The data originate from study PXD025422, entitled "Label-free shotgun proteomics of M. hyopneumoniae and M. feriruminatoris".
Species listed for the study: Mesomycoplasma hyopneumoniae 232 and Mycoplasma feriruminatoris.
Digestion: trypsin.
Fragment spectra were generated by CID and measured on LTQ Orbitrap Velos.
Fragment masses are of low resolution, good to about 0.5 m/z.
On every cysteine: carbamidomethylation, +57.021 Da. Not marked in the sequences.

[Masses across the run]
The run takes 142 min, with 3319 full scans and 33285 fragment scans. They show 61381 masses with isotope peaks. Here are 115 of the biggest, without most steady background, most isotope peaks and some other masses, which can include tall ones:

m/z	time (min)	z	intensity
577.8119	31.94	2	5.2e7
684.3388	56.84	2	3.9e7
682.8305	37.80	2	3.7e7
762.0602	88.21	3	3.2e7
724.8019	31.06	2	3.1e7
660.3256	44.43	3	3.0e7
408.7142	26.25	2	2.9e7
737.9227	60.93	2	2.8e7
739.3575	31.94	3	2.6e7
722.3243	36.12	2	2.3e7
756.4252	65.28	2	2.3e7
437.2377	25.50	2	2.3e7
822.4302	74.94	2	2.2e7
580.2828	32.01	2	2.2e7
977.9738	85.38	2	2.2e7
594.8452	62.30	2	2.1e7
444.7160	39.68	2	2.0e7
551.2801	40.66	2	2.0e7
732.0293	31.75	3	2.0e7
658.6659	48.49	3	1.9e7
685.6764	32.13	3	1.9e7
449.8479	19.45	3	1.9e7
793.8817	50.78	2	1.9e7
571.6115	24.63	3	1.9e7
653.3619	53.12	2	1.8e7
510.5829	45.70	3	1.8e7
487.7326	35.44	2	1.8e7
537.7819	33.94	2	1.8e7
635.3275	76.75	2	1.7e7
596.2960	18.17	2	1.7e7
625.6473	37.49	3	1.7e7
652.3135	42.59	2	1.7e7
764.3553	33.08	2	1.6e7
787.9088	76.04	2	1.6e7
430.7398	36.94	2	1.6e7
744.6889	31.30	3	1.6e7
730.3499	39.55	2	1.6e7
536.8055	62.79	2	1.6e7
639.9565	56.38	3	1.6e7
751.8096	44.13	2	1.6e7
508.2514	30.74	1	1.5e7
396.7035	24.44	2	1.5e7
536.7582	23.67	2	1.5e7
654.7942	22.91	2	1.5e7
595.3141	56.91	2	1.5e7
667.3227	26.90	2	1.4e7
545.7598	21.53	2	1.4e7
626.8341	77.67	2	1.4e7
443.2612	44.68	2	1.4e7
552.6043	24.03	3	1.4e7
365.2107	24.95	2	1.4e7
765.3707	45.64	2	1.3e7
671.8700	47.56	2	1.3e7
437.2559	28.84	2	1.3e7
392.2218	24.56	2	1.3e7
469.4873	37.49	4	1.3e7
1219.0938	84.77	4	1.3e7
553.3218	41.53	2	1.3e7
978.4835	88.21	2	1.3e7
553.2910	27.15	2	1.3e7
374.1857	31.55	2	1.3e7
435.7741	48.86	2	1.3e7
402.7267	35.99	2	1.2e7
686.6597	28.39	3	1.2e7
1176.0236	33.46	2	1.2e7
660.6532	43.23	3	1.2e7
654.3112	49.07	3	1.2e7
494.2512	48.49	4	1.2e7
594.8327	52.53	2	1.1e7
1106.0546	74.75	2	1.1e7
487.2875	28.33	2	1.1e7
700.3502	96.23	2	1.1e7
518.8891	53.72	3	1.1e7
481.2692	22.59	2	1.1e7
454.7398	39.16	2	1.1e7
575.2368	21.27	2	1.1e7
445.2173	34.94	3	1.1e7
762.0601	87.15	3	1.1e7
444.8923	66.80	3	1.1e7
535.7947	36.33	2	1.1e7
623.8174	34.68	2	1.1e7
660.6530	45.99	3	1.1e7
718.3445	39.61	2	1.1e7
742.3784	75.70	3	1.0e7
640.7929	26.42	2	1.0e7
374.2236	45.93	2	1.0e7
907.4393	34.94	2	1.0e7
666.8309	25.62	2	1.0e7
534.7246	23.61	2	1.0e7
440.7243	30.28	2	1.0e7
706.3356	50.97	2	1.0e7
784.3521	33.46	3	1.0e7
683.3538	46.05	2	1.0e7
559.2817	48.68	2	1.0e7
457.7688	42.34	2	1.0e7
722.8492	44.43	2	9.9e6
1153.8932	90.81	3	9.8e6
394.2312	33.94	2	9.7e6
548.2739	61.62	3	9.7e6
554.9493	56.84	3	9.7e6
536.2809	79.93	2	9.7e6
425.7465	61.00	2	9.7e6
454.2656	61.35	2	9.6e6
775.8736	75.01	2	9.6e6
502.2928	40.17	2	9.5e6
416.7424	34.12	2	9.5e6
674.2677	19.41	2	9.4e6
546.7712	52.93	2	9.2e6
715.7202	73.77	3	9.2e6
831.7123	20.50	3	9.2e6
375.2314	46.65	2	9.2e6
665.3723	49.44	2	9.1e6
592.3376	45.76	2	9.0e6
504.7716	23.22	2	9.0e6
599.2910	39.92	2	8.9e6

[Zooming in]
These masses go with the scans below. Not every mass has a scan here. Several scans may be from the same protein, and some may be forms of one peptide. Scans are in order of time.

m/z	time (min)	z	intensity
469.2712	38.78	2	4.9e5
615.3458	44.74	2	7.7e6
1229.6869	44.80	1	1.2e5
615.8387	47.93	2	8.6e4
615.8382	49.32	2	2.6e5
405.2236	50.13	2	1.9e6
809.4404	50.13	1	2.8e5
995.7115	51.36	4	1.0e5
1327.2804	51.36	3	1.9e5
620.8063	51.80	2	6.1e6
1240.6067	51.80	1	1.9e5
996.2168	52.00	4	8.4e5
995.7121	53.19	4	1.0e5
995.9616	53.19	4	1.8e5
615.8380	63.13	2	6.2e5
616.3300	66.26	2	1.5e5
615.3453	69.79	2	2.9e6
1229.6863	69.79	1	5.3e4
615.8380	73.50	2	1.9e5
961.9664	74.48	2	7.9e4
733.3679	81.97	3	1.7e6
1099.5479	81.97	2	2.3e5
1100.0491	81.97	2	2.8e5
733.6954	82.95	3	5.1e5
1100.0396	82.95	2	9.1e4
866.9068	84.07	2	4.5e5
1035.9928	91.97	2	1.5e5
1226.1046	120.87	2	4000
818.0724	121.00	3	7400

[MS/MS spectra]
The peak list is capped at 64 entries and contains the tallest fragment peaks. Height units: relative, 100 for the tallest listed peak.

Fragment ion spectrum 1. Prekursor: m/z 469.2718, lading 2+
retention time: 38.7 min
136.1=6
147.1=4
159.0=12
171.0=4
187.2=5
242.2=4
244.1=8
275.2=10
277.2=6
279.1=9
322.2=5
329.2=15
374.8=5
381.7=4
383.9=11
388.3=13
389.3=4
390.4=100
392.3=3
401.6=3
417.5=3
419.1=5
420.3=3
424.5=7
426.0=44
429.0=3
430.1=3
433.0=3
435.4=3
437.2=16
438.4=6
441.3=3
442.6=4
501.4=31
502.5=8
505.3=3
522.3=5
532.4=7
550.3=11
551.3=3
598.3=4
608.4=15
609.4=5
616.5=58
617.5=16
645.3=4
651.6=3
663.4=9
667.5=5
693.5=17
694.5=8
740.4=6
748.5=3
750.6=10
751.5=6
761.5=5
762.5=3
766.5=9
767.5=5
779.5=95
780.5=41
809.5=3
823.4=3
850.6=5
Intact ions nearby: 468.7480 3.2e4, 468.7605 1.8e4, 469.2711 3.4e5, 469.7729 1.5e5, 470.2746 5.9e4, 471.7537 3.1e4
Peak identities: 147.1 = y1 +K, 275.2 = y2 +K, 388.3 = y3 +I, 501.4 = y4 +I, 616.5 = y5 +D, 779.5 = y6 +Y, 390.4 = y6^2, 850.6 = y7 +A, 426.0 = y7^2, 159.0 = b2 +SA, 322.2 = b3 +Y, 437.2 = b4 +D, 550.3 = b5 +I, 663.4 = b6 +I, 598.3 = y5-H2O, 761.5 = y6-H2O, 419.1 = b4-H2O, 645.3 = b6-H2O, 522.3 = a5, 136.1 = imm(Y), 389.3 = y3 13C, 438.4 = b4 13C, 502.5 = y4 13C, 551.3 = b5 13C, 617.5 = y5 13C, 780.5 = y6 13C
Putative peptide: SAYDIIKK
Probability correct: 99%
Competing matches: none found

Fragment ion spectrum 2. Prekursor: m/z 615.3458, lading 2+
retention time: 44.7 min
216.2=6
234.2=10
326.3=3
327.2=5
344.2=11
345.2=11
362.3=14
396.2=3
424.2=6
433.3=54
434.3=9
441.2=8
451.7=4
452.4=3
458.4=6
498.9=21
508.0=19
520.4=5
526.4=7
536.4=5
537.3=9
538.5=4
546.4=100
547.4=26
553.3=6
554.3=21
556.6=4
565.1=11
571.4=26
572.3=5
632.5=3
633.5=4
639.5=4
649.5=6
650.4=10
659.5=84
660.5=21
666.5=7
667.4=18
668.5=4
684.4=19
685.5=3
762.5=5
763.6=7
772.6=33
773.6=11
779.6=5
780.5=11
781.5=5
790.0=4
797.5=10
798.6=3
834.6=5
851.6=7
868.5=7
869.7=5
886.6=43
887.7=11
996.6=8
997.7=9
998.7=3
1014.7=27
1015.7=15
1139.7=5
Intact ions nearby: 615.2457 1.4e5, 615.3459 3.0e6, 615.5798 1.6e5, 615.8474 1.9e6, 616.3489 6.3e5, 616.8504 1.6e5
Peak identities: 234.2 = y2 +SK, 362.3 = y3 +Q, 433.3 = y4 +A, 546.4 = y5 +L, 659.5 = y6 +I, 772.6 = y7 +L, 886.6 = y8 +N, 1014.7 = y9 +Q, 508.0 = y9^2, 565.1 = y10^2 +N, 344.2 = b3 +TNQ, 458.4 = b4 +N, 571.4 = b5 +L, 684.4 = b6 +I, 797.5 = b7 +L, 868.5 = b8 +A, 996.6 = b9 +Q, 997.7 = y9-NH3, 326.3 = b3-H2O, 327.2 = b3-NH3, 441.2 = b4-NH3, 553.3 = b5-H2O, 554.3 = b5-NH3, 666.5 = b6-H2O, 667.4 = b6-NH3, 779.6 = b7-H2O, 780.5 = b7-NH3, 851.6 = b8-NH3, 434.3 = y4 13C, 547.4 = y5 13C, 572.3 = b5 13C, 660.5 = y6 13C, 668.5 = b6-NH3 13C, 685.5 = b6 13C, 773.6 = y7 13C, 781.5 = b7-NH3 13C, 798.6 = b7 13C, 887.7 = y8 13C, 998.7 = y9-NH3 13C, 1015.7 = y9 13C
Putative peptide: TNQNLILAQSK
Probability correct: 99%
Competing matches: none found

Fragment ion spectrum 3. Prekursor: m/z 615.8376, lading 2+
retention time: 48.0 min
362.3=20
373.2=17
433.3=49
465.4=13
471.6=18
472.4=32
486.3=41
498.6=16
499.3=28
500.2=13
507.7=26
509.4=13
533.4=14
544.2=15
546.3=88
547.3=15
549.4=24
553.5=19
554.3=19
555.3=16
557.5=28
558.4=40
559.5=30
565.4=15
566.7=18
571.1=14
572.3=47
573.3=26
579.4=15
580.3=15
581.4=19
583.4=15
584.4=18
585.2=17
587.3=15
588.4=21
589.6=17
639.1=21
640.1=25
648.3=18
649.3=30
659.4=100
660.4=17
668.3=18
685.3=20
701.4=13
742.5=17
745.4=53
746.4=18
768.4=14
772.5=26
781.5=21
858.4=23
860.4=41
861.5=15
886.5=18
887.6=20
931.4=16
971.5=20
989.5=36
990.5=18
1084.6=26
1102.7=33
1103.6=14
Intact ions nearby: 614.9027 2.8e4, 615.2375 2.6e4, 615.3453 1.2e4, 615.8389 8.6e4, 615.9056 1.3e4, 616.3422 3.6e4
Against scan 2, this peptide measures about 0.98 Da heavier. Shared peaks include that scan's y3, y4, y5, y6, y7, y8 and y10^2.
Peak identities: 362.3 = y3 +QSK, 433.3 = y4 +A, 546.3 = y5 +L, 659.4 = y6 +I, 772.5 = y7 +L, 886.5 = y8 +N, 565.4 = y10^2 +N(+0.98)Q, 572.3 = b5, 685.3 = b6 +I, 1084.6 = b10, 668.3 = b6-NH3, 547.3 = y5 13C, 660.4 = y6 13C
Putative peptide: TN(+0.98)QNLILAQSK
Probability correct: 95%
Competing matches: none found

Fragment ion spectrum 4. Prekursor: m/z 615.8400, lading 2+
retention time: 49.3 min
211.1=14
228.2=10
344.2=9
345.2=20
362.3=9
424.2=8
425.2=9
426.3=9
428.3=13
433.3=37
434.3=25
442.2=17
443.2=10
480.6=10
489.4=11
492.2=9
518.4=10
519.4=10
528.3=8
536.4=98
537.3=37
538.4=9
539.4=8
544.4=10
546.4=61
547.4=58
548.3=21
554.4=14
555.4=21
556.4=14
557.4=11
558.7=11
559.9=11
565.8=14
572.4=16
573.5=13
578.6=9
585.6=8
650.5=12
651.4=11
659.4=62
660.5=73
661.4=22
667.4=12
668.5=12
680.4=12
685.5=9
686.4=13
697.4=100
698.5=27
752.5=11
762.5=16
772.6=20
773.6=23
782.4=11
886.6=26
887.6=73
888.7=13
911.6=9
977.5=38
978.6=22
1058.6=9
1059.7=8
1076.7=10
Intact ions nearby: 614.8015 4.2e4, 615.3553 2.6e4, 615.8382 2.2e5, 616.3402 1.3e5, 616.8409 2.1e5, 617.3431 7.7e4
Same precursor as scan 3. Shared peaks include scan 3's b5, b6, y3, y4, y5, y6, y7 and y8.
Peak identities: 362.3 = y3 +QSK, 433.3 = y4 +A, 546.4 = y5 +L, 659.4 = y6 +I, 772.6 = y7 +L, 886.6 = y8 +N, 345.2 = b3 +TN(+0.98)Q, 572.4 = b5 +NL, 685.5 = b6 +I, 528.3 = y5-H2O, 442.2 = b4-NH3, 554.4 = b5-H2O, 667.4 = b6-H2O, 544.4 = a5
Putative peptide: TN(+0.98)QNLILAQSK
Probability correct: 85%
Competing matches: TNQN(+0.98)LILAQSK, probability 10%; TNQ(+0.98)NLILAQSK, probability 5%
Same sequence; the site is what is uncertain.

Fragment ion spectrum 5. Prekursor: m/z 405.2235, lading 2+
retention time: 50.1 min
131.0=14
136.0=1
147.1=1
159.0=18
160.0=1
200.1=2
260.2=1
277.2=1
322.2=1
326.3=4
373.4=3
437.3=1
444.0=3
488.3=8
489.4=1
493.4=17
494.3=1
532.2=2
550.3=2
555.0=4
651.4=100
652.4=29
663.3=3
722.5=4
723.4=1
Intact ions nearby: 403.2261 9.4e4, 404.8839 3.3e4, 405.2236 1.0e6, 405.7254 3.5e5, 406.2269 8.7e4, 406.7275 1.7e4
Against scan 1, this peptide measures about 128.10 Da lighter. The peaks in common include scan 1's b2, b3, b5, b6 and y1. Moved by the same mass, divided by the ion's charge: that scan's y3 to 260.2 (y2 here), y4 to 373.4 (y3 here), y5 to 488.3 (y4 here), y6 to 651.4 (y5 here), y6^2 to 326.3 (y5^2 here).
Peak identities: 147.1 = y1 +K, 260.2 = y2 +I, 373.4 = y3 +I, 488.3 = y4 +D, 651.4 = y5 +Y, 326.3 = y5^2, 722.5 = y6 +A, 159.0 = b2 +SA, 322.2 = b3 +Y, 550.3 = b5 +DI, 663.3 = b6 +I, 532.2 = b5-H2O, 131.0 = a2, 489.4 = y4 13C, 652.4 = y5 13C, 723.4 = y6 13C
Putative peptide: SAYDIIK
Probability correct: 99%
Competing matches: none found

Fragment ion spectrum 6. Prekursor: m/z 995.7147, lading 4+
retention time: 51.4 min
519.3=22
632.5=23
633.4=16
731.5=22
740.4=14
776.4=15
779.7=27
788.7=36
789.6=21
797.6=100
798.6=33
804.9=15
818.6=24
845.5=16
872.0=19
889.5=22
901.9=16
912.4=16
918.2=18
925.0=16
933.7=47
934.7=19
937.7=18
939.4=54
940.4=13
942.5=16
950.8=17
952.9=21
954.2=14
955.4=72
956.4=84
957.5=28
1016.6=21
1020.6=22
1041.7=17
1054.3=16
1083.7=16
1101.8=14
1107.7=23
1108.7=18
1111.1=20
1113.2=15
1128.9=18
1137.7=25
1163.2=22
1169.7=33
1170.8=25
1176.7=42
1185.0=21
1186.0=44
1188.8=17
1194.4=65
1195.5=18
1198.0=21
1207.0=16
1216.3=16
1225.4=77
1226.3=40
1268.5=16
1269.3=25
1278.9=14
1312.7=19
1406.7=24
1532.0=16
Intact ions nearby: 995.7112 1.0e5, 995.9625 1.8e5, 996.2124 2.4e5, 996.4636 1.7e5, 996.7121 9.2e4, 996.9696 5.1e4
Peak identities: 519.3 = y4, 632.5 = y5 +L, 731.5 = y6 +V, 818.6 = y7 +S, 933.7 = y8 +N(+0.98), 1020.6 = y9 +S, 1107.7 = y10 +S, 797.6 = y15^2, 1176.7 = y22^2, 1225.4 = y23^2 +P, 845.5 = b8, 1169.7 = b11 +QPV, 1137.7 = b22^2, 1194.4 = b23^2 +L, 934.7 = y8 13C, 1108.7 = y10 13C, 1170.8 = b11 13C
Putative peptide: GQSQSQQTQPVSTSSPQTSQNSLPNSTSSSN(+0.98)SVLENEK
Probability correct: 85%
Competing matches: none found

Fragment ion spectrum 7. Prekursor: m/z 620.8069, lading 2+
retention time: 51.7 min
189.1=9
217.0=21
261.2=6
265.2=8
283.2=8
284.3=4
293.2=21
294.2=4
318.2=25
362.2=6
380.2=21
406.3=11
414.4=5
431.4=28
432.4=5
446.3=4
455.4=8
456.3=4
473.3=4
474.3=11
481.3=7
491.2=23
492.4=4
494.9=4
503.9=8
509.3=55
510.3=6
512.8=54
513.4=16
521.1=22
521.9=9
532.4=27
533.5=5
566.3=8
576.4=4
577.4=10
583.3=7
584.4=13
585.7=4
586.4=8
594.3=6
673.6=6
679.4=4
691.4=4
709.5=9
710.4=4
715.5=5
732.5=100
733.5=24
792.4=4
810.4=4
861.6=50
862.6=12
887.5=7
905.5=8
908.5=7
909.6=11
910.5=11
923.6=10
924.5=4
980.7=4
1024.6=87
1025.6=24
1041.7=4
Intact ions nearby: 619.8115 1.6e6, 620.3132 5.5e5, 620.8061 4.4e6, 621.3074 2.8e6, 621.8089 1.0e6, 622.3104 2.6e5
Peak identities: 261.2 = y2 +NK, 318.2 = y3 +G, 431.4 = y4 +L, 532.4 = y5 +T, 732.5 = y7 +IS, 861.6 = y8 +E, 1024.6 = y9 +Y, 512.8 = y9^2, 577.4 = y10^2 +E, 380.2 = b3 +SEY, 509.3 = b4 +E, 709.5 = b6 +IS, 810.4 = b7 +T, 923.6 = b8 +L, 980.7 = b9 +G, 414.4 = y4-NH3, 715.5 = y7-NH3, 362.2 = b3-H2O, 491.2 = b4-H2O, 691.4 = b6-H2O, 792.4 = b7-H2O, 905.5 = b8-H2O, 189.1 = a2, 481.3 = a4, 594.3 = a5, 432.4 = y4 13C, 492.4 = b4-H2O 13C, 510.3 = b4 13C, 533.5 = y5 13C, 710.4 = b6 13C, 733.5 = y7 13C, 862.6 = y8 13C, 924.5 = b8 13C, 1025.6 = y9 13C
Putative peptide: SEYEISTLGNK
Probability correct: 99%
Competing matches: none found

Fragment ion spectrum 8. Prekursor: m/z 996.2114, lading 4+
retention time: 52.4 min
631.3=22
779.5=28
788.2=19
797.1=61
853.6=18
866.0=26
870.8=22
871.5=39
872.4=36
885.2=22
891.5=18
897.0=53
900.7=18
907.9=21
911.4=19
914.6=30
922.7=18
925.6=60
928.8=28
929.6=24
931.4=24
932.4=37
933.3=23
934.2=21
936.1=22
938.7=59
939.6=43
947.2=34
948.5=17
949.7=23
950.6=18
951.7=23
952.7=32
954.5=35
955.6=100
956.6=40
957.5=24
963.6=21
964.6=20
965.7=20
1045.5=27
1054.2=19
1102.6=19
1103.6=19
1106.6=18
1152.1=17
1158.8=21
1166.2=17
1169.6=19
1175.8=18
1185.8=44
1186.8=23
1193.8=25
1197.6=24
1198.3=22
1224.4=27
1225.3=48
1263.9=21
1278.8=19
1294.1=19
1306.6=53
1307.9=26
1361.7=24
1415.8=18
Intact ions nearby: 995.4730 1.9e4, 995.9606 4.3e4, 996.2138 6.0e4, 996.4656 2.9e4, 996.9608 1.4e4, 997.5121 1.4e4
Peak identities: 932.4 = y8, 1106.6 = y10 +SS, 797.1 = y15^2, 853.6 = y16^2 +L, 897.0 = y17^2 +S, 954.5 = y18^2 +N(+0.98), 1225.3 = y23^2, 1169.6 = b11, 1185.8 = b23-H2O^2, 933.3 = y8 13C
Putative peptide: GQSQSQQTQPVSTSSPQTSQN(+0.98)SLPNSTSSSNSVLENEK picked at isotope +2
Probability correct: 40%
Competing matches: GQSQSQQTQPVSTSSPQTSQNSLPN(+0.98)STSSSNSVLENEK picked at isotope +2, probability 10%

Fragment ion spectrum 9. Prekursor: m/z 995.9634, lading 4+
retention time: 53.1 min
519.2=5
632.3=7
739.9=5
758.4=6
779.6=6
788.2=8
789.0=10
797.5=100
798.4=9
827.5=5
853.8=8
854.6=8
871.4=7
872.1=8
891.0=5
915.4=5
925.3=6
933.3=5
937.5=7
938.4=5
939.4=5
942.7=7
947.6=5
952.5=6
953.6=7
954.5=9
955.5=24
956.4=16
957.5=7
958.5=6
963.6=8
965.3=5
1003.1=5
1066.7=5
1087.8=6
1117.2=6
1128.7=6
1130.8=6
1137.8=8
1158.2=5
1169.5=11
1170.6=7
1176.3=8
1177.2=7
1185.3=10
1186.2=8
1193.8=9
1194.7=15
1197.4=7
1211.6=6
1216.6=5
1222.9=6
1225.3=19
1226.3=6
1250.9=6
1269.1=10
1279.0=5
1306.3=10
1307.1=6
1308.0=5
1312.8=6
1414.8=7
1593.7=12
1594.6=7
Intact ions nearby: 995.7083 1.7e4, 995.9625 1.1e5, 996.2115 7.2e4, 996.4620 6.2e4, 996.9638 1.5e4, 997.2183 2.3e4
Peak identities: 519.2 = y4, 632.3 = y5 +L, 1593.7 = y15, 797.5 = y15^2, 853.8 = y16^2 +L, 954.5 = y18^2 +NS, 1225.3 = y23^2, 1269.1 = y24^2 +S, 1169.5 = b11, 1137.8 = b22^2, 915.4 = y8-NH3, 955.5 = b9-H2O, 1185.3 = b23-H2O^2, 1193.8 = y11 or b23^2, 956.4 = b9-H2O 13C, 1170.6 = b11 13C, 1594.6 = y15 13C
Putative peptide: GQSQSQQTQPVSTSSPQTSQNSLPN(+0.98)STSSSNSVLENEK picked at isotope +1
Probability correct: 15%
Competing matches: GQSQSQQTQPVSTSSPQTSQN(+0.98)SLPNSTSSSN(+0.98)SVLENEK, probability 10%; GQSQSQQTQPVSTSSPQTSQN(+0.98)SLPN(+0.98)STSSSNSVLENEK, probability 10%; GQSQSQQTQPVSTSSPQ(+0.98)TSQNSLPNSTSSSN(+0.98)SVLENEK, probability 10%

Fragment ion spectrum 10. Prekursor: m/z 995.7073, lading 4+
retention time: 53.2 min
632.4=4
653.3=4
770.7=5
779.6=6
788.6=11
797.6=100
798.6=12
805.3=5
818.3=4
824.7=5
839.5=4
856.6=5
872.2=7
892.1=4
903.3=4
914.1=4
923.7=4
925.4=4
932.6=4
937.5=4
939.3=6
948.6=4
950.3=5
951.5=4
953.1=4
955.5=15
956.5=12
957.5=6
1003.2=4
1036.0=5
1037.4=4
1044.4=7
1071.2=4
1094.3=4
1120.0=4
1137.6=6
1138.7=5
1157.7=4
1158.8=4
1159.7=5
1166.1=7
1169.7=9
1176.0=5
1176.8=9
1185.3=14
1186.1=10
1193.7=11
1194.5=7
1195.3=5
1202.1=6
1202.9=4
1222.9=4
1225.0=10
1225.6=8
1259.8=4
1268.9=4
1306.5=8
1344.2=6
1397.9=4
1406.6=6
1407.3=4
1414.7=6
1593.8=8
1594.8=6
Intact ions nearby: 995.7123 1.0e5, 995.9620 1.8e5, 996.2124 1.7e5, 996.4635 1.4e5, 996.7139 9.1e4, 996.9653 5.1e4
Peak identities: 632.4 = y5, 932.6 = y8 +NSV, 1193.7 = y11 +SSS, 1593.8 = y15, 797.6 = y15^2, 1176.8 = y22^2, 1225.0 = y23^2 +P, 1268.9 = y24^2 +S, 1169.7 = b11, 788.6 = y15-H2O^2, 955.5 = b9-H2O, 1185.3 = b23-H2O^2, 956.5 = b9-H2O 13C, 1194.5 = y11 13C, 1594.8 = y15 13C
Putative peptide: GQSQSQQTQPVSTSSPQTSQNSLPN(+0.98)STSSSNSVLENEK
Probability correct: 30%
Competing matches: GQSQSQQTQPVSTSSPQTSQNSLPNSTSSSN(+0.98)SVLENEK, probability 15%
Same sequence; the site is what is uncertain.

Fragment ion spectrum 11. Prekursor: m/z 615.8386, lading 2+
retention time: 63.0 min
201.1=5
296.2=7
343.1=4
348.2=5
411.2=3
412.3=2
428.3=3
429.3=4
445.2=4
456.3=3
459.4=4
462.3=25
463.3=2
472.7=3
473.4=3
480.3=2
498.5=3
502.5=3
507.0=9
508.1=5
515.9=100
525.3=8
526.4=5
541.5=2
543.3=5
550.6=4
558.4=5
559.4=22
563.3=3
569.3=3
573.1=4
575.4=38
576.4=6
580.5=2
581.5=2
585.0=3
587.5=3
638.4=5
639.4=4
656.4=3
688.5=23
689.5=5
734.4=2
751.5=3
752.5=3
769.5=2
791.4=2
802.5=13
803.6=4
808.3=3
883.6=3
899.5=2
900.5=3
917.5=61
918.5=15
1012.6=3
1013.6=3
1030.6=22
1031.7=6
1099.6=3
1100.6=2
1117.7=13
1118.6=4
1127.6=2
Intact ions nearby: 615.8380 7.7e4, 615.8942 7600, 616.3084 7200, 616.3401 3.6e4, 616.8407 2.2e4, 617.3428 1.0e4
Peak identities: 348.2 = y3 +SNK, 462.3 = y4 +N, 575.4 = y5 +I, 688.5 = y6 +I, 802.5 = y7 +N, 917.5 = y8 +N(+0.98), 1030.6 = y9 +L, 515.9 = y9^2, 1117.7 = y10 +S, 559.4 = y10^2, 201.1 = b2 +IS, 429.3 = b4 +LN(+0.98), 543.3 = b5 +N, 656.4 = b6 +I, 769.5 = b7 +I, 883.6 = b8 +N, 445.2 = y4-NH3, 558.4 = y5-NH3, 899.5 = y8-H2O, 900.5 = y8-NH3, 1012.6 = y9-H2O, 1013.6 = y9-NH3, 507.0 = y9-H2O^2, 1099.6 = y10-H2O, 296.2 = b3-H2O, 411.2 = b4-H2O, 525.3 = b5-H2O, 638.4 = b6-H2O, 751.5 = b7-H2O, 463.3 = y4 13C, 576.4 = y5 13C, 689.5 = y6 13C, 803.6 = y7 13C, 918.5 = y8 13C, 1031.7 = y9 13C, 1118.6 = y10 13C
Putative peptide: ISLN(+0.98)NIINSNK
Probability correct: 90%
Competing matches: ISLNN(+0.98)IINSNK, probability 10%
Same sequence; the site is what is uncertain.

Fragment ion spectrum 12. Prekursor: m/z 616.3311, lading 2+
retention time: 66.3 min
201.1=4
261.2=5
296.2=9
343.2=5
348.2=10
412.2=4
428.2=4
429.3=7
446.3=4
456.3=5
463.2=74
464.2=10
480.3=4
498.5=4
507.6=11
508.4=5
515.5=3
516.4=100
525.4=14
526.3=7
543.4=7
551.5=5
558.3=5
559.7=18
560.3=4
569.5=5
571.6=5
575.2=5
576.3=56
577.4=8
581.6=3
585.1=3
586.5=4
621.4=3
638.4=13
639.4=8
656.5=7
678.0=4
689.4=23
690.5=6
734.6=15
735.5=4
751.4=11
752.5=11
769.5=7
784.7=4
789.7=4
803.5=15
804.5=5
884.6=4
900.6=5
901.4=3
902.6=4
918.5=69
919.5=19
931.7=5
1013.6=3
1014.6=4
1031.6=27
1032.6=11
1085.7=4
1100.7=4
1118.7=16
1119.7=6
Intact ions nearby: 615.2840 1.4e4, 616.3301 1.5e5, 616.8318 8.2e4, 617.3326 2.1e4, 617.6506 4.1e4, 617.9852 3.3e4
Compared with scan 11, this peptide measures about 0.98 Da heavier. The peaks in common include scan 11's b2, b4, b5, b6, b7 and y3.
Peak identities: 261.2 = y2 +NK, 348.2 = y3 +S, 463.2 = y4 +N(+0.98), 576.3 = y5 +I, 689.4 = y6 +I, 803.5 = y7 +N, 918.5 = y8 +N(+0.98), 1031.6 = y9 +L, 516.4 = y9^2, 1118.7 = y10 +S, 201.1 = b2 +IS, 429.3 = b4 +LN(+0.98), 543.4 = b5 +N, 656.5 = b6 +I, 769.5 = b7 +I, 884.6 = b8 +N(+0.98), 1085.7 = b10 +SN, 446.3 = y4-NH3, 558.3 = y5-H2O, 900.6 = y8-H2O, 1013.6 = y9-H2O, 1014.6 = y9-NH3, 507.6 = y9-H2O^2, 1100.7 = y10-H2O, 296.2 = b3-H2O, 412.2 = b4-NH3, 525.4 = b5-H2O, 638.4 = b6-H2O, 751.4 = b7-H2O, 464.2 = y4 13C, 577.4 = y5 13C, 690.5 = y6 13C, 804.5 = y7 13C, 919.5 = y8 13C, 1032.6 = y9 13C, 1119.7 = y10 13C
Putative peptide: ISLN(+0.98)NIIN(+0.98)SNK
Probability correct: 80%
Competing matches: ISLNN(+0.98)IIN(+0.98)SNK, probability 15%
Same sequence; the site is what is uncertain.

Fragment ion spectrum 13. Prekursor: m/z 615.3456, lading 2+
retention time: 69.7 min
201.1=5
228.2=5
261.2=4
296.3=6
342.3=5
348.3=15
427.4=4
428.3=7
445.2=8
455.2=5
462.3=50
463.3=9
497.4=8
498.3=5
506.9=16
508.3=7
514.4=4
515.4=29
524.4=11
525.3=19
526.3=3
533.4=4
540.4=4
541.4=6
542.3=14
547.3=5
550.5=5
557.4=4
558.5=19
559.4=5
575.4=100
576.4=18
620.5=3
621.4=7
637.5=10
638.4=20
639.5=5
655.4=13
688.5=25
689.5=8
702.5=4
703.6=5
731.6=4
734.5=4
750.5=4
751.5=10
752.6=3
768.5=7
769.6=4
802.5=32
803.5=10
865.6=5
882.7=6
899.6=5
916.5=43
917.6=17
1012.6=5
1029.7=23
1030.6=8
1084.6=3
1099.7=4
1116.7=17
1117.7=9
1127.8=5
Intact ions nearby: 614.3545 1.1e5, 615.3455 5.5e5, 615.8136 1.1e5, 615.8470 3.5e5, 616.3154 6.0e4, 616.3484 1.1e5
Relative to scan 11, the neutral mass is about 0.99 Da lighter. Shared peaks include that scan's b2, y3, y4, y5, y6, y7 and y9^2.
Peak identities: 261.2 = y2 +NK, 348.3 = y3 +S, 462.3 = y4 +N, 575.4 = y5 +I, 688.5 = y6 +I, 802.5 = y7 +N, 916.5 = y8 +N, 1029.7 = y9 +L, 515.4 = y9^2, 1116.7 = y10 +S, 201.1 = b2 +IS, 428.3 = b4 +LN, 542.3 = b5 +N, 655.4 = b6 +I, 768.5 = b7 +I, 882.7 = b8 +N, 445.2 = y4-NH3, 557.4 = y5-H2O, 899.6 = y8-NH3, 1012.6 = y9-NH3, 1099.7 = y10-NH3, 296.3 = b3-H2O, 524.4 = b5-H2O, 525.3 = b5-NH3, 637.5 = b6-H2O, 638.4 = b6-NH3, 750.5 = b7-H2O, 751.5 = b7-NH3, 865.6 = b8-NH3, 463.3 = y4 13C, 526.3 = b5-NH3 13C, 576.4 = y5 13C, 639.5 = b6-NH3 13C, 689.5 = y6 13C, 752.6 = b7-NH3 13C, 803.5 = y7 13C, 917.6 = y8 13C, 1030.6 = y9 13C, 1117.7 = y10 13C
Putative peptide: ISLNNIINSNK
Probability correct: 99%
Competing matches: none found

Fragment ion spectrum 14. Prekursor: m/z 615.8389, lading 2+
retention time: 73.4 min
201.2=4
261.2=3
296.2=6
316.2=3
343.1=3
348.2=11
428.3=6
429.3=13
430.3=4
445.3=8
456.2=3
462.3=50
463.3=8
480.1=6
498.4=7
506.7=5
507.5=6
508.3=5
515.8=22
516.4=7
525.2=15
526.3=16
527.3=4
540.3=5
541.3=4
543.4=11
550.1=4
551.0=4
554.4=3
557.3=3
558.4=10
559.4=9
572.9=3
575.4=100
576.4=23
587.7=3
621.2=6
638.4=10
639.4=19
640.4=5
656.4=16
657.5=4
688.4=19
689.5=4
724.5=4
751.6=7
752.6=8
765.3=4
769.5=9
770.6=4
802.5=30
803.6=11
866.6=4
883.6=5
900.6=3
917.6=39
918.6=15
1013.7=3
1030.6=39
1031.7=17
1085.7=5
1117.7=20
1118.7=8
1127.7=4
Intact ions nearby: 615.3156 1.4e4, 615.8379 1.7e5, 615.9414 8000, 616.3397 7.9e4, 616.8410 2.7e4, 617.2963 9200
The same precursor as scan 11, but 10 min later. The peaks in common include scan 11's y4, y5, y6, y7, y8, y9, y9^2 and y10.
Peak identities: 261.2 = y2 +NK, 348.2 = y3 +S, 462.3 = y4 +N, 575.4 = y5 +I, 688.4 = y6 +I, 802.5 = y7 +N, 917.6 = y8 +N(+0.98), 1030.6 = y9 +L, 515.8 = y9^2, 1117.7 = y10 +S, 201.2 = b2 +IS, 429.3 = b4 +LN(+0.98), 543.4 = b5 +N, 656.4 = b6 +I, 769.5 = b7 +I, 883.6 = b8 +N, 445.3 = y4-NH3, 557.3 = y5-H2O, 558.4 = y5-NH3, 296.2 = b3-H2O, 526.3 = b5-NH3, 638.4 = b6-H2O, 639.4 = b6-NH3, 751.6 = b7-H2O, 866.6 = b8-NH3, 430.3 = b4 13C, 463.3 = y4 13C, 527.3 = b5-NH3 13C, 576.4 = y5 13C, 640.4 = b6-NH3 13C, 657.5 = b6 13C, 689.5 = y6 13C, 770.6 = b7 13C, 803.6 = y7 13C, 918.6 = y8 13C, 1031.7 = y9 13C, 1118.7 = y10 13C
Putative peptide: ISLN(+0.98)NIINSNK
Probability correct: 75%
Competing matches: ISLNN(+0.98)IINSNK, probability 20%
Same sequence; the site is what is uncertain.

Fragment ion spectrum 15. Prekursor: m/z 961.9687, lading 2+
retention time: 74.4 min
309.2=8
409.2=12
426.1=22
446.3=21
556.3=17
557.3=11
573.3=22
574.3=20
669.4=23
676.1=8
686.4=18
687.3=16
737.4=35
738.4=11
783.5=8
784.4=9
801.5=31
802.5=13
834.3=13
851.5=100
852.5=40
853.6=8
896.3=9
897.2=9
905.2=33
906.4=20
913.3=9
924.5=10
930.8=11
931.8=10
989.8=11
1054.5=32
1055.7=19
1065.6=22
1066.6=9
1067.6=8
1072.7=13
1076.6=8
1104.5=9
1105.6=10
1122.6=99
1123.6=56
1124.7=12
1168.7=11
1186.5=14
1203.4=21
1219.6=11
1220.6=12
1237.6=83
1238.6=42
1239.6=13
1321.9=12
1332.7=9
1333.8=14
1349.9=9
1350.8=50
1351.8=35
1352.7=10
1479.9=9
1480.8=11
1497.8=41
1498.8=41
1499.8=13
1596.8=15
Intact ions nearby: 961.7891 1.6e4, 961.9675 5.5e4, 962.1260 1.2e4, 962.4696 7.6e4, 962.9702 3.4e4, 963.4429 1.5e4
Peak identities: 446.3 = y4, 737.4 = y6 +YQ, 851.5 = y7 +N, 1065.6 = y9 +TI, 1122.6 = y10 +G, 1237.6 = y11 +D, 1350.8 = y12 +L, 676.1 = y12^2, 1497.8 = y13 +F, 1596.8 = y14 +V, 905.2 = y16^2 +PD, 426.1 = b4, 573.3 = b5 +F, 686.4 = b6 +L, 801.5 = b7 +D, 1072.7 = b10 +GTI, 1105.6 = y10-NH3, 1219.6 = y11-H2O, 1220.6 = y11-NH3, 1480.8 = y13-NH3, 309.2 = b3-H2O, 409.2 = b4-NH3, 556.3 = b5-NH3, 669.4 = b6-NH3, 783.5 = b7-H2O, 784.4 = b7-NH3, 1054.5 = b10-H2O, 1168.7 = b11-H2O, 1332.7 = b12-NH3 or y12-H2O, 738.4 = y6 13C, 802.5 = b7 13C, 852.5 = y7 13C, 1055.7 = b10-H2O 13C, 1066.6 = y9 13C, 1123.6 = y10 13C, 1238.6 = y11 13C, 1351.8 = y12 13C, 1498.8 = y13 13C
Putative peptide: NPDVFLDGTINYQNQGK
Probability correct: 99%
Competing matches: none found

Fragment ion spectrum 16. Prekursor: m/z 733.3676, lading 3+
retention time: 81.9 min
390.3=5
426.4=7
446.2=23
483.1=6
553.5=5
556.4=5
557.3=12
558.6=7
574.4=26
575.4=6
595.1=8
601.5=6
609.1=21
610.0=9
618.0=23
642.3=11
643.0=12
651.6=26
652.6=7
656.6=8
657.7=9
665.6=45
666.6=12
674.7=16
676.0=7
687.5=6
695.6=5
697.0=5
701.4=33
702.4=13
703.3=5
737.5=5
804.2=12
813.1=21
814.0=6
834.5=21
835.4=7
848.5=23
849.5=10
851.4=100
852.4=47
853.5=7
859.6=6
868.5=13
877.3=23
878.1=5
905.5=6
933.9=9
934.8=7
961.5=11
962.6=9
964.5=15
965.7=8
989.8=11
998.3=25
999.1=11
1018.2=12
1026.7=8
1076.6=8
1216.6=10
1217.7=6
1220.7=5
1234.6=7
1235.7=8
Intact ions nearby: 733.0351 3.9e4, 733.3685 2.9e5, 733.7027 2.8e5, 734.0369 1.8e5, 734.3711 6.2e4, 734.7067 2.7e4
Relative to scan 15, the neutral mass is about 275.16 Da heavier. Shared peaks include that scan's y4, y6, y7 and y12^2. Shifted by that mass: scan 15's b4 to 701.4 (b6 here), b5 to 848.5 (b7 here), b6 to 961.5 (b8 here), b7 to 1076.6 (b9 here).
Peak identities: 446.2 = y4, 574.4 = y5 +Q, 737.5 = y6 +Y, 851.4 = y7 +N, 426.4 = y7^2, 964.5 = y8 +I, 676.0 = y12^2, 390.3 = b3 +KFN, 701.4 = b6 +PDV, 848.5 = b7 +F, 961.5 = b8 +L, 1076.6 = b9 +D, 1234.6 = b11 +GT, 618.0 = b11^2, 674.7 = b12^2 +I, 813.1 = b14^2 +NY, 877.3 = b15^2 +Q, 933.9 = b16^2 +N, 998.3 = b17^2 +Q, 557.3 = y5-NH3, 1216.6 = b11-H2O, 609.1 = b11-H2O^2, 665.6 = b12-H2O^2, 1026.7 = b18^2 or y18-H2O^2, 575.4 = y5 13C, 702.4 = b6 13C, 849.5 = b7 13C, 852.4 = y7 13C, 965.7 = y8 13C, 1217.7 = b11-H2O 13C
Putative peptide: KFNPDVFLDGTINYQNQGK
Probability correct: 99%
Competing matches: none found

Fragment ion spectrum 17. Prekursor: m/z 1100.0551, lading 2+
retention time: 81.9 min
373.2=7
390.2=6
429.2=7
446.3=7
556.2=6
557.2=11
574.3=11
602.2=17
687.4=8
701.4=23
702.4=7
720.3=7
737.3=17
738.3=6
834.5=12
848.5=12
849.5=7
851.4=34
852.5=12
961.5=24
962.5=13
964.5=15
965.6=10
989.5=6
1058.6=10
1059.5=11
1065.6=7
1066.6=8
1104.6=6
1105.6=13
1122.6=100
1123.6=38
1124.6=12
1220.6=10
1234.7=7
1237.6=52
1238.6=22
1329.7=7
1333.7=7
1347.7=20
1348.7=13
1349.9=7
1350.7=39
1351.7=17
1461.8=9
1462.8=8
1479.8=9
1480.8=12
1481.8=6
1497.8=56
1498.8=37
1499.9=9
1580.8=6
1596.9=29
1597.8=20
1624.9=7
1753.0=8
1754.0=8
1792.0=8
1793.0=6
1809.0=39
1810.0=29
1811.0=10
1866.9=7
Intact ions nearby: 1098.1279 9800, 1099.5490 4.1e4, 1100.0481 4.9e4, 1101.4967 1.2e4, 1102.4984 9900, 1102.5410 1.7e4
Peak identities: 446.3 = y4, 574.3 = y5 +Q, 737.3 = y6 +Y, 851.4 = y7 +N, 964.5 = y8 +I, 1065.6 = y9 +T, 1122.6 = y10 +G, 1237.6 = y11 +D, 1350.7 = y12 +L, 1497.8 = y13 +F, 1596.9 = y14 +V, 1809.0 = y16 +PD, 390.2 = b3 +KFN, 602.2 = b5 +PD, 701.4 = b6 +V, 848.5 = b7 +F, 961.5 = b8 +L, 1234.7 = b11 +DGT, 1347.7 = b12 +I, 1461.8 = b13 +N, 1624.9 = b14 +Y, 1753.0 = b15 +Q, 1866.9 = b16 +N, 429.2 = y4-NH3, 556.2 = y5-H2O, 557.2 = y5-NH3, 720.3 = y6-NH3, 1104.6 = y10-H2O, 1220.6 = y11-NH3, 1333.7 = y12-NH3, 1479.8 = y13-H2O, 1480.8 = y13-NH3, 1792.0 = y16-NH3, 373.2 = b3-NH3, 1058.6 = b9-H2O, 1059.5 = b9-NH3, 1329.7 = b12-H2O, 1105.6 = y10-NH3 or a10, 702.4 = b6 13C, 738.3 = y6 13C, 849.5 = b7 13C, 852.5 = y7 13C, 962.5 = b8 13C, 965.6 = y8 13C, 1123.6 = y10 13C, 1238.6 = y11 13C, 1348.7 = b12 13C, 1351.7 = y12 13C, 1462.8 = b13 13C, 1481.8 = y13-NH3 13C, 1498.8 = y13 13C, 1597.8 = y14 13C, 1754.0 = b15 13C, 1793.0 = y16-NH3 13C, 1810.0 = y16 13C
Putative peptide: KFNPDVFLDGTINYQNQGK picked at isotope +1
Probability correct: 99%
Competing matches: none found

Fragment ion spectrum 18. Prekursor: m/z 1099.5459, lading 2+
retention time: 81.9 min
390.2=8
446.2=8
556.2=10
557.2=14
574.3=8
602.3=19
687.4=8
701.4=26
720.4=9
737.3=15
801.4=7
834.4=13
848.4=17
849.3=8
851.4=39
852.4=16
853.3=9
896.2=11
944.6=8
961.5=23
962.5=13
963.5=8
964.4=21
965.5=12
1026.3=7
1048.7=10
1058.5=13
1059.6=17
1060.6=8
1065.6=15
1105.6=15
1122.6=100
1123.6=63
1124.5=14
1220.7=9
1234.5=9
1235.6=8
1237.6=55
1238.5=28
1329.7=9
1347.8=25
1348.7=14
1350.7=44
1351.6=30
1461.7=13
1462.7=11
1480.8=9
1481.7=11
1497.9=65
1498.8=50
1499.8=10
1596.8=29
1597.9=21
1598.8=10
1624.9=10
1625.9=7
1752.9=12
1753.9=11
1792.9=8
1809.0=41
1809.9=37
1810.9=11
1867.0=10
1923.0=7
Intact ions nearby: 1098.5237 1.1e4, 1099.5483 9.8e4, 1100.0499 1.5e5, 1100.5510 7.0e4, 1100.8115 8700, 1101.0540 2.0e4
Same neutral mass as scan 16, in a different charge state and at about the same time. The peaks in common include scan 16's b7, b8, b11, y4, y5, y6, y7 and y8.
Peak identities: 446.2 = y4, 574.3 = y5 +Q, 737.3 = y6 +Y, 851.4 = y7 +N, 964.4 = y8 +I, 1065.6 = y9 +T, 1122.6 = y10 +G, 1237.6 = y11 +D, 1350.7 = y12 +L, 1497.9 = y13 +F, 1596.8 = y14 +V, 1809.0 = y16 +PD, 1923.0 = y17 +N, 390.2 = b3 +KFN, 602.3 = b5 +PD, 701.4 = b6 +V, 848.4 = b7 +F, 961.5 = b8 +L, 1234.5 = b11 +DGT, 1347.8 = b12 +I, 1461.7 = b13 +N, 1624.9 = b14 +Y, 1752.9 = b15 +Q, 1867.0 = b16 +N, 556.2 = y5-H2O, 557.2 = y5-NH3, 720.4 = y6-NH3, 834.4 = y7-NH3, 1480.8 = y13-NH3, 944.6 = b8-NH3, 1058.5 = b9-H2O, 1059.6 = b9-NH3, 1329.7 = b12-H2O, 1105.6 = y10-NH3 or a10, 849.3 = b7 13C, 852.4 = y7 13C, 962.5 = b8 13C, 965.5 = y8 13C, 1060.6 = b9-NH3 13C, 1123.6 = y10 13C, 1235.6 = b11 13C, 1238.5 = y11 13C, 1348.7 = b12 13C, 1351.6 = y12 13C, 1462.7 = b13 13C, 1498.8 = y13 13C, 1597.9 = y14 13C, 1625.9 = b14 13C, 1753.9 = b15 13C, 1809.9 = y16 13C
Putative peptide: KFNPDVFLDGTINYQNQGK
Probability correct: 99%
Competing matches: none found

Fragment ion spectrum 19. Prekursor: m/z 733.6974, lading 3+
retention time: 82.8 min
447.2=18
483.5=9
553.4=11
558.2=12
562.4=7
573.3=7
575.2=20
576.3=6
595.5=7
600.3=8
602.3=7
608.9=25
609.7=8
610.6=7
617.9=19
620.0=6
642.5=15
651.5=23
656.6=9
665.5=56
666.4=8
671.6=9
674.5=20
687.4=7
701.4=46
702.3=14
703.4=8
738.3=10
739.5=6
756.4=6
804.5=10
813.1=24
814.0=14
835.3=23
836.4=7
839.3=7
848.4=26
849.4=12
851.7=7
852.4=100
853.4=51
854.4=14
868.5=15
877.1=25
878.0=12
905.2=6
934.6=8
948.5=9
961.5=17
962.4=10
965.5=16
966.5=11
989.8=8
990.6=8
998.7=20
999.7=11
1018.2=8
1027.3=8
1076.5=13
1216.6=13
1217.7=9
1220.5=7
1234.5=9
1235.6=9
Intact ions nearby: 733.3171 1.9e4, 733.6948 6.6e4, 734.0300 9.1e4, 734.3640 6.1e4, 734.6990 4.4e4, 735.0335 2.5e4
Peak identities: 447.2 = y4, 575.2 = y5 +Q, 738.3 = y6 +Y, 852.4 = y7 +N, 965.5 = y8 +I, 562.4 = y10^2 +GT, 620.0 = y11^2 +D, 602.3 = b5, 701.4 = b6 +V, 848.4 = b7 +F, 961.5 = b8 +L, 1076.5 = b9 +D, 1234.5 = b11 +GT, 617.9 = b11^2, 674.5 = b12^2 +I, 813.1 = b14^2 +NY, 877.1 = b15^2 +Q, 934.6 = b16^2 +D, 998.7 = b17^2 +Q, 835.3 = y7-NH3, 948.5 = y8-NH3, 553.4 = y10-H2O^2, 1220.5 = y11-H2O, 608.9 = b11-H2O^2, 665.5 = b12-H2O^2, 1018.2 = b18-H2O^2, 558.2 = y5-NH3 or b10-H2O^2, 576.3 = y5 13C, 702.3 = b6 13C, 739.5 = y6 13C, 836.4 = y7-NH3 13C, 849.4 = b7 13C, 853.4 = y7 13C, 966.5 = y8 13C, 1235.6 = b11 13C
Putative peptide: KFNPDVFLDGTINYQDQGK
Probability correct: 99%
Competing matches: none found

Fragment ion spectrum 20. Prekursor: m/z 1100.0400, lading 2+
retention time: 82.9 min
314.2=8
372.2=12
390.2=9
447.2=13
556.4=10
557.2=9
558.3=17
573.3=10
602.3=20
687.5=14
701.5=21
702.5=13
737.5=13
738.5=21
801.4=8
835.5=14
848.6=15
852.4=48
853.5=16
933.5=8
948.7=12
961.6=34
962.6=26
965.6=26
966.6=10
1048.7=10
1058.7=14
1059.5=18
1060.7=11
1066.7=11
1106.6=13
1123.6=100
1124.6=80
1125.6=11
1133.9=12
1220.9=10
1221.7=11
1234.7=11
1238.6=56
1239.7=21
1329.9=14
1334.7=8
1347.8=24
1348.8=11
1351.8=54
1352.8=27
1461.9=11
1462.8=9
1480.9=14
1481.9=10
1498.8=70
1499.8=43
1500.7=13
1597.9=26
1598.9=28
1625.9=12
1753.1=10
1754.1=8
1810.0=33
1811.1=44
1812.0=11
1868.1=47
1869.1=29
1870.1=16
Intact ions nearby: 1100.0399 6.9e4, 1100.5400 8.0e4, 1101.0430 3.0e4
Same neutral mass as scan 19, in a different charge state and at about the same time. Shared peaks include scan 19's b6, b7, b8, b11, y4, y6, y7 and y8.
Peak identities: 447.2 = y4, 738.5 = y6 +YQ, 852.4 = y7 +N, 965.6 = y8 +I, 1066.7 = y9 +T, 1123.6 = y10 +G, 1238.6 = y11 +D, 1351.8 = y12 +L, 1498.8 = y13 +F, 1597.9 = y14 +V, 1810.0 = y16 +PD, 390.2 = b3 +KFN, 602.3 = b5 +PD, 701.5 = b6 +V, 848.6 = b7 +F, 961.6 = b8 +L, 1234.7 = b11 +DGT, 1347.8 = b12 +I, 1461.9 = b13 +N, 1753.1 = b15 +YQ, 1868.1 = b16 +D, 558.3 = y5-NH3, 835.5 = y7-NH3, 1106.6 = y10-NH3, 1221.7 = y11-NH3, 1334.7 = y12-NH3, 372.2 = b3-H2O, 1058.7 = b9-H2O, 1059.5 = b9-NH3, 933.5 = a8, 1048.7 = a9 or y9-H2O, 853.5 = y7 13C, 962.6 = b8 13C, 966.6 = y8 13C, 1060.7 = b9-NH3 13C, 1124.6 = y10 13C, 1239.7 = y11 13C, 1348.8 = b12 13C, 1352.8 = y12 13C, 1462.8 = b13 13C, 1499.8 = y13 13C, 1598.9 = y14 13C, 1754.1 = b15 13C, 1811.1 = y16 13C, 1869.1 = b16 13C
Putative peptide: KFNPDVFLDGTINYQDQGK
Probability correct: 99%
Competing matches: none found

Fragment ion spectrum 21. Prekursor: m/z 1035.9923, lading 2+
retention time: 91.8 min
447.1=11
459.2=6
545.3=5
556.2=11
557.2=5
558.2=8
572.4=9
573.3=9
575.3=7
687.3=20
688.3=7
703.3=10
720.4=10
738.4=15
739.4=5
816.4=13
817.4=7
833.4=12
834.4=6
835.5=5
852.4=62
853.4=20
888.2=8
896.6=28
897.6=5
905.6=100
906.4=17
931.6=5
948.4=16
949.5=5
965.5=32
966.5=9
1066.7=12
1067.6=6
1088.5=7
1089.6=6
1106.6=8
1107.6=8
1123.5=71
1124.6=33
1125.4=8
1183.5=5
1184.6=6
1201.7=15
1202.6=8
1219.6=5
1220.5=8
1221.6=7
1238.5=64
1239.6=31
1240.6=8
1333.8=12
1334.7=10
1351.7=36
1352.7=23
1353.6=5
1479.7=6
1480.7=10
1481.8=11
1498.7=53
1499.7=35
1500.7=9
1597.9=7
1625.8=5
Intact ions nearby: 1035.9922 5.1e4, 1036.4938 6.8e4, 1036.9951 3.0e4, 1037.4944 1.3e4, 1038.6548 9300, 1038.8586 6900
Compared with scan 20, this peptide measures about 128.10 Da lighter. Shared peaks include scan 20's y7, y8, y9, y10, y11, y12, y13 and y14. Moved by the same mass: that scan's b6 to 573.3 (b5 here), b7 to 720.4 (b6 here), b8 to 833.4 (b7 here), b11 to 1106.6 (b10 here), b12 to 1219.6 (b11 here).
Peak identities: 447.1 = y4, 575.3 = y5 +Q, 738.4 = y6 +Y, 852.4 = y7 +N, 965.5 = y8 +I, 1066.7 = y9 +T, 1123.5 = y10 +G, 1238.5 = y11 +D, 1351.7 = y12 +L, 1498.7 = y13 +F, 1597.9 = y14 +V, 905.6 = y16^2 +PD, 573.3 = b5, 720.4 = b6 +F, 833.4 = b7 +L, 948.4 = b8 +D, 1106.6 = b10 +GT, 1219.6 = b11 +I, 1333.8 = b12 +N, 558.2 = y5-NH3, 1220.5 = y11-H2O, 1480.7 = y13-H2O, 1481.8 = y13-NH3, 896.6 = y16-H2O^2, 556.2 = b5-NH3, 703.3 = b6-NH3, 816.4 = b7-NH3, 1088.5 = b10-H2O, 1201.7 = b11-H2O, 1479.7 = b13-NH3, 545.3 = a5, 739.4 = y6 13C, 817.4 = b7-NH3 13C, 853.4 = y7 13C, 949.5 = b8 13C, 966.5 = y8 13C, 1067.6 = y9 13C, 1124.6 = y10 13C, 1239.6 = y11 13C, 1334.7 = b12 13C, 1352.7 = y12 13C, 1499.7 = y13 13C
Putative peptide: FNPDVFLDGTINYQDQGK
Probability correct: 99%
Competing matches: none found

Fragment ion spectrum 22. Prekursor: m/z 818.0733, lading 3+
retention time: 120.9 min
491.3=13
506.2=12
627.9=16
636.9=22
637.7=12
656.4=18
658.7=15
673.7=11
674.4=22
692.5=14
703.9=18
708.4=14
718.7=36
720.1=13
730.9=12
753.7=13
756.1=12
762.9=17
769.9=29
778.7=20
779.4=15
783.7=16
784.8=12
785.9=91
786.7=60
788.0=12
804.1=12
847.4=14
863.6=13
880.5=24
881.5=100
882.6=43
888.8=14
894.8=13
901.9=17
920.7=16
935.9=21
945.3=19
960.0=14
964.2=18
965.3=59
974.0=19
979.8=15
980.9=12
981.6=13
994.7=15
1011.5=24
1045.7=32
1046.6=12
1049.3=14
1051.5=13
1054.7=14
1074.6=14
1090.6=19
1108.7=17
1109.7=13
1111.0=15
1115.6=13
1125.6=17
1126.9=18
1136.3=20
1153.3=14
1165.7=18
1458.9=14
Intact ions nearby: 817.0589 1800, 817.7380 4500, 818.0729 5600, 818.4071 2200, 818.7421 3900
Peak identities: 491.3 = y4, 718.7 = y6 +NL, 881.5 = y7 +Y, 994.7 = y8 +I, 1108.7 = y9 +N, 880.5 = y15^2, 506.2 = b5, 692.5 = b6 +W, 1011.5 = b9 +TAF, 1125.6 = b10 +N, 636.9 = b11^2 +F, 785.9 = b14^2 +ANI, 1045.7 = b18^2, 1153.3 = b20^2 +NT, 863.6 = y7-H2O, 1090.6 = y9-H2O, 674.4 = b6-H2O, 882.6 = y7 13C, 1109.7 = y9 13C
Putative peptide: FGTSIWTAFNFANIYNLENTK picked at isotope +1
Probability correct: 90%
Competing matches: none found

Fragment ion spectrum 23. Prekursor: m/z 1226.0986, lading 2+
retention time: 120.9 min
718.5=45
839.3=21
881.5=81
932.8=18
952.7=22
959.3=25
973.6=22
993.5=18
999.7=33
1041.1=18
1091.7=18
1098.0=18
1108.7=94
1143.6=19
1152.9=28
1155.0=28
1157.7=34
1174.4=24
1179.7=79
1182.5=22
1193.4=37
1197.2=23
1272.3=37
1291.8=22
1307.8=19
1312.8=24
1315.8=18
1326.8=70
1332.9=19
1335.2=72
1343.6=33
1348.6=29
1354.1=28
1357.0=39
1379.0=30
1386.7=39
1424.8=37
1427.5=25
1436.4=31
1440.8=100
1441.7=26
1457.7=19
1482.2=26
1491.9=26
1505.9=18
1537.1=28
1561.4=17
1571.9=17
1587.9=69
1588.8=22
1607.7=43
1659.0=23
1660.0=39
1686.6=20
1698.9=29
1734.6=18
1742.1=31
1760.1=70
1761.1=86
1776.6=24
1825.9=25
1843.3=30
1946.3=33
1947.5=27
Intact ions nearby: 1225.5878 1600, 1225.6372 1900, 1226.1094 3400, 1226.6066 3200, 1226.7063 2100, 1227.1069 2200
Peak identities: 718.5 = y6, 881.5 = y7 +Y, 1108.7 = y9 +NI, 1179.7 = y10 +A, 1326.8 = y11 +F, 1440.8 = y12 +N, 1587.9 = y13 +F, 1659.0 = y14 +A, 1760.1 = y15 +T, 973.6 = y16^2 +W, 1152.9 = y20^2, 1457.7 = b13, 1091.7 = y9-NH3, 1143.6 = y20-H2O^2, 993.5 = b9-H2O, 1441.7 = y12 13C, 1588.8 = y13 13C, 1761.1 = y15 13C
Putative peptide: FGTSIWTAFNFANIYNLENTK
Probability correct: 99%
Competing matches: none found

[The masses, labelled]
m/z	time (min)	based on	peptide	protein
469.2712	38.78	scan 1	SAYDIIKK	P102
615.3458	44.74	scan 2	TNQNLILAQSK	P102
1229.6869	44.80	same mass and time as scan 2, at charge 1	TNQNLILAQSK	P102
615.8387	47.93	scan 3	TN(+0.98)QNLILAQSK	P102
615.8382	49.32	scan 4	TN(+0.98)QNLILAQSK (site uncertain)	P102
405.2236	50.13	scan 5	SAYDIIK	P102
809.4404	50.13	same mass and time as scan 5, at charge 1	SAYDIIK	P102
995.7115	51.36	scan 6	GQSQSQQTQPVSTSSPQTSQNSLPNSTSSSN(+0.98)SVLENEK	P102
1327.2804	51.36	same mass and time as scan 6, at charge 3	GQSQSQQTQPVSTSSPQTSQNSLPNSTSSSN(+0.98)SVLENEK	P102
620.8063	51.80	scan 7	SEYEISTLGNK	P102
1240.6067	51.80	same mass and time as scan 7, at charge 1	SEYEISTLGNK	P102
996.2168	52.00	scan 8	GQSQSQQTQPVSTSSPQTSQN(+0.98)SLPNSTSSSNSVLENEK picked at isotope +2 (only a guess)	P102, if the peptide is right
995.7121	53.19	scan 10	GQSQSQQTQPVSTSSPQTSQNSLPN(+0.98)STSSSNSVLENEK (only a guess)	P102, if the peptide is right
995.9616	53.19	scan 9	GQSQSQQTQPVSTSSPQTSQNSLPN(+0.98)STSSSNSVLENEK picked at isotope +1 (only a guess)	P102, if the peptide is right
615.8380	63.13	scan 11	ISLN(+0.98)NIINSNK (site uncertain)	P102
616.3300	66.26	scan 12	ISLN(+0.98)NIIN(+0.98)SNK (site uncertain)	P102
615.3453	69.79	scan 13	ISLNNIINSNK	P102
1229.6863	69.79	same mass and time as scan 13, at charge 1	ISLNNIINSNK	P102
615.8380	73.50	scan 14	ISLN(+0.98)NIINSNK (site uncertain)	P102
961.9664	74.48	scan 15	NPDVFLDGTINYQNQGK	P102
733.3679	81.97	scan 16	KFNPDVFLDGTINYQNQGK	P102
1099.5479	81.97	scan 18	KFNPDVFLDGTINYQNQGK	P102
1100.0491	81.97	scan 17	KFNPDVFLDGTINYQNQGK picked at isotope +1	P102
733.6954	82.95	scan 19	KFNPDVFLDGTINYQDQGK	P102 (or a close relative)
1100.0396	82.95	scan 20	KFNPDVFLDGTINYQDQGK	P102 (or a close relative)
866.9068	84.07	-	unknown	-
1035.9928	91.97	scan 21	FNPDVFLDGTINYQDQGK	P102 (or a close relative)
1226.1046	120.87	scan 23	FGTSIWTAFNFANIYNLENTK	P102
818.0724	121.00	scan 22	FGTSIWTAFNFANIYNLENTK picked at isotope +1	P102

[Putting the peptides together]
- Scans 1, 2, 3, 4, 5, 6, 7, 11, 12, 13, 14, 15, 16, 17, 18, 19, 20, 21, 22 and 23: 11 peptides of Protein p102 (P102, Q601M0, Mesomycoplasma hyopneumoniae). These scans cover residues 561-630 and 641-688 of its 904 residues. 2 of the peptides could also come from a close relative. Scans 8, 9 and 10 may belong here too.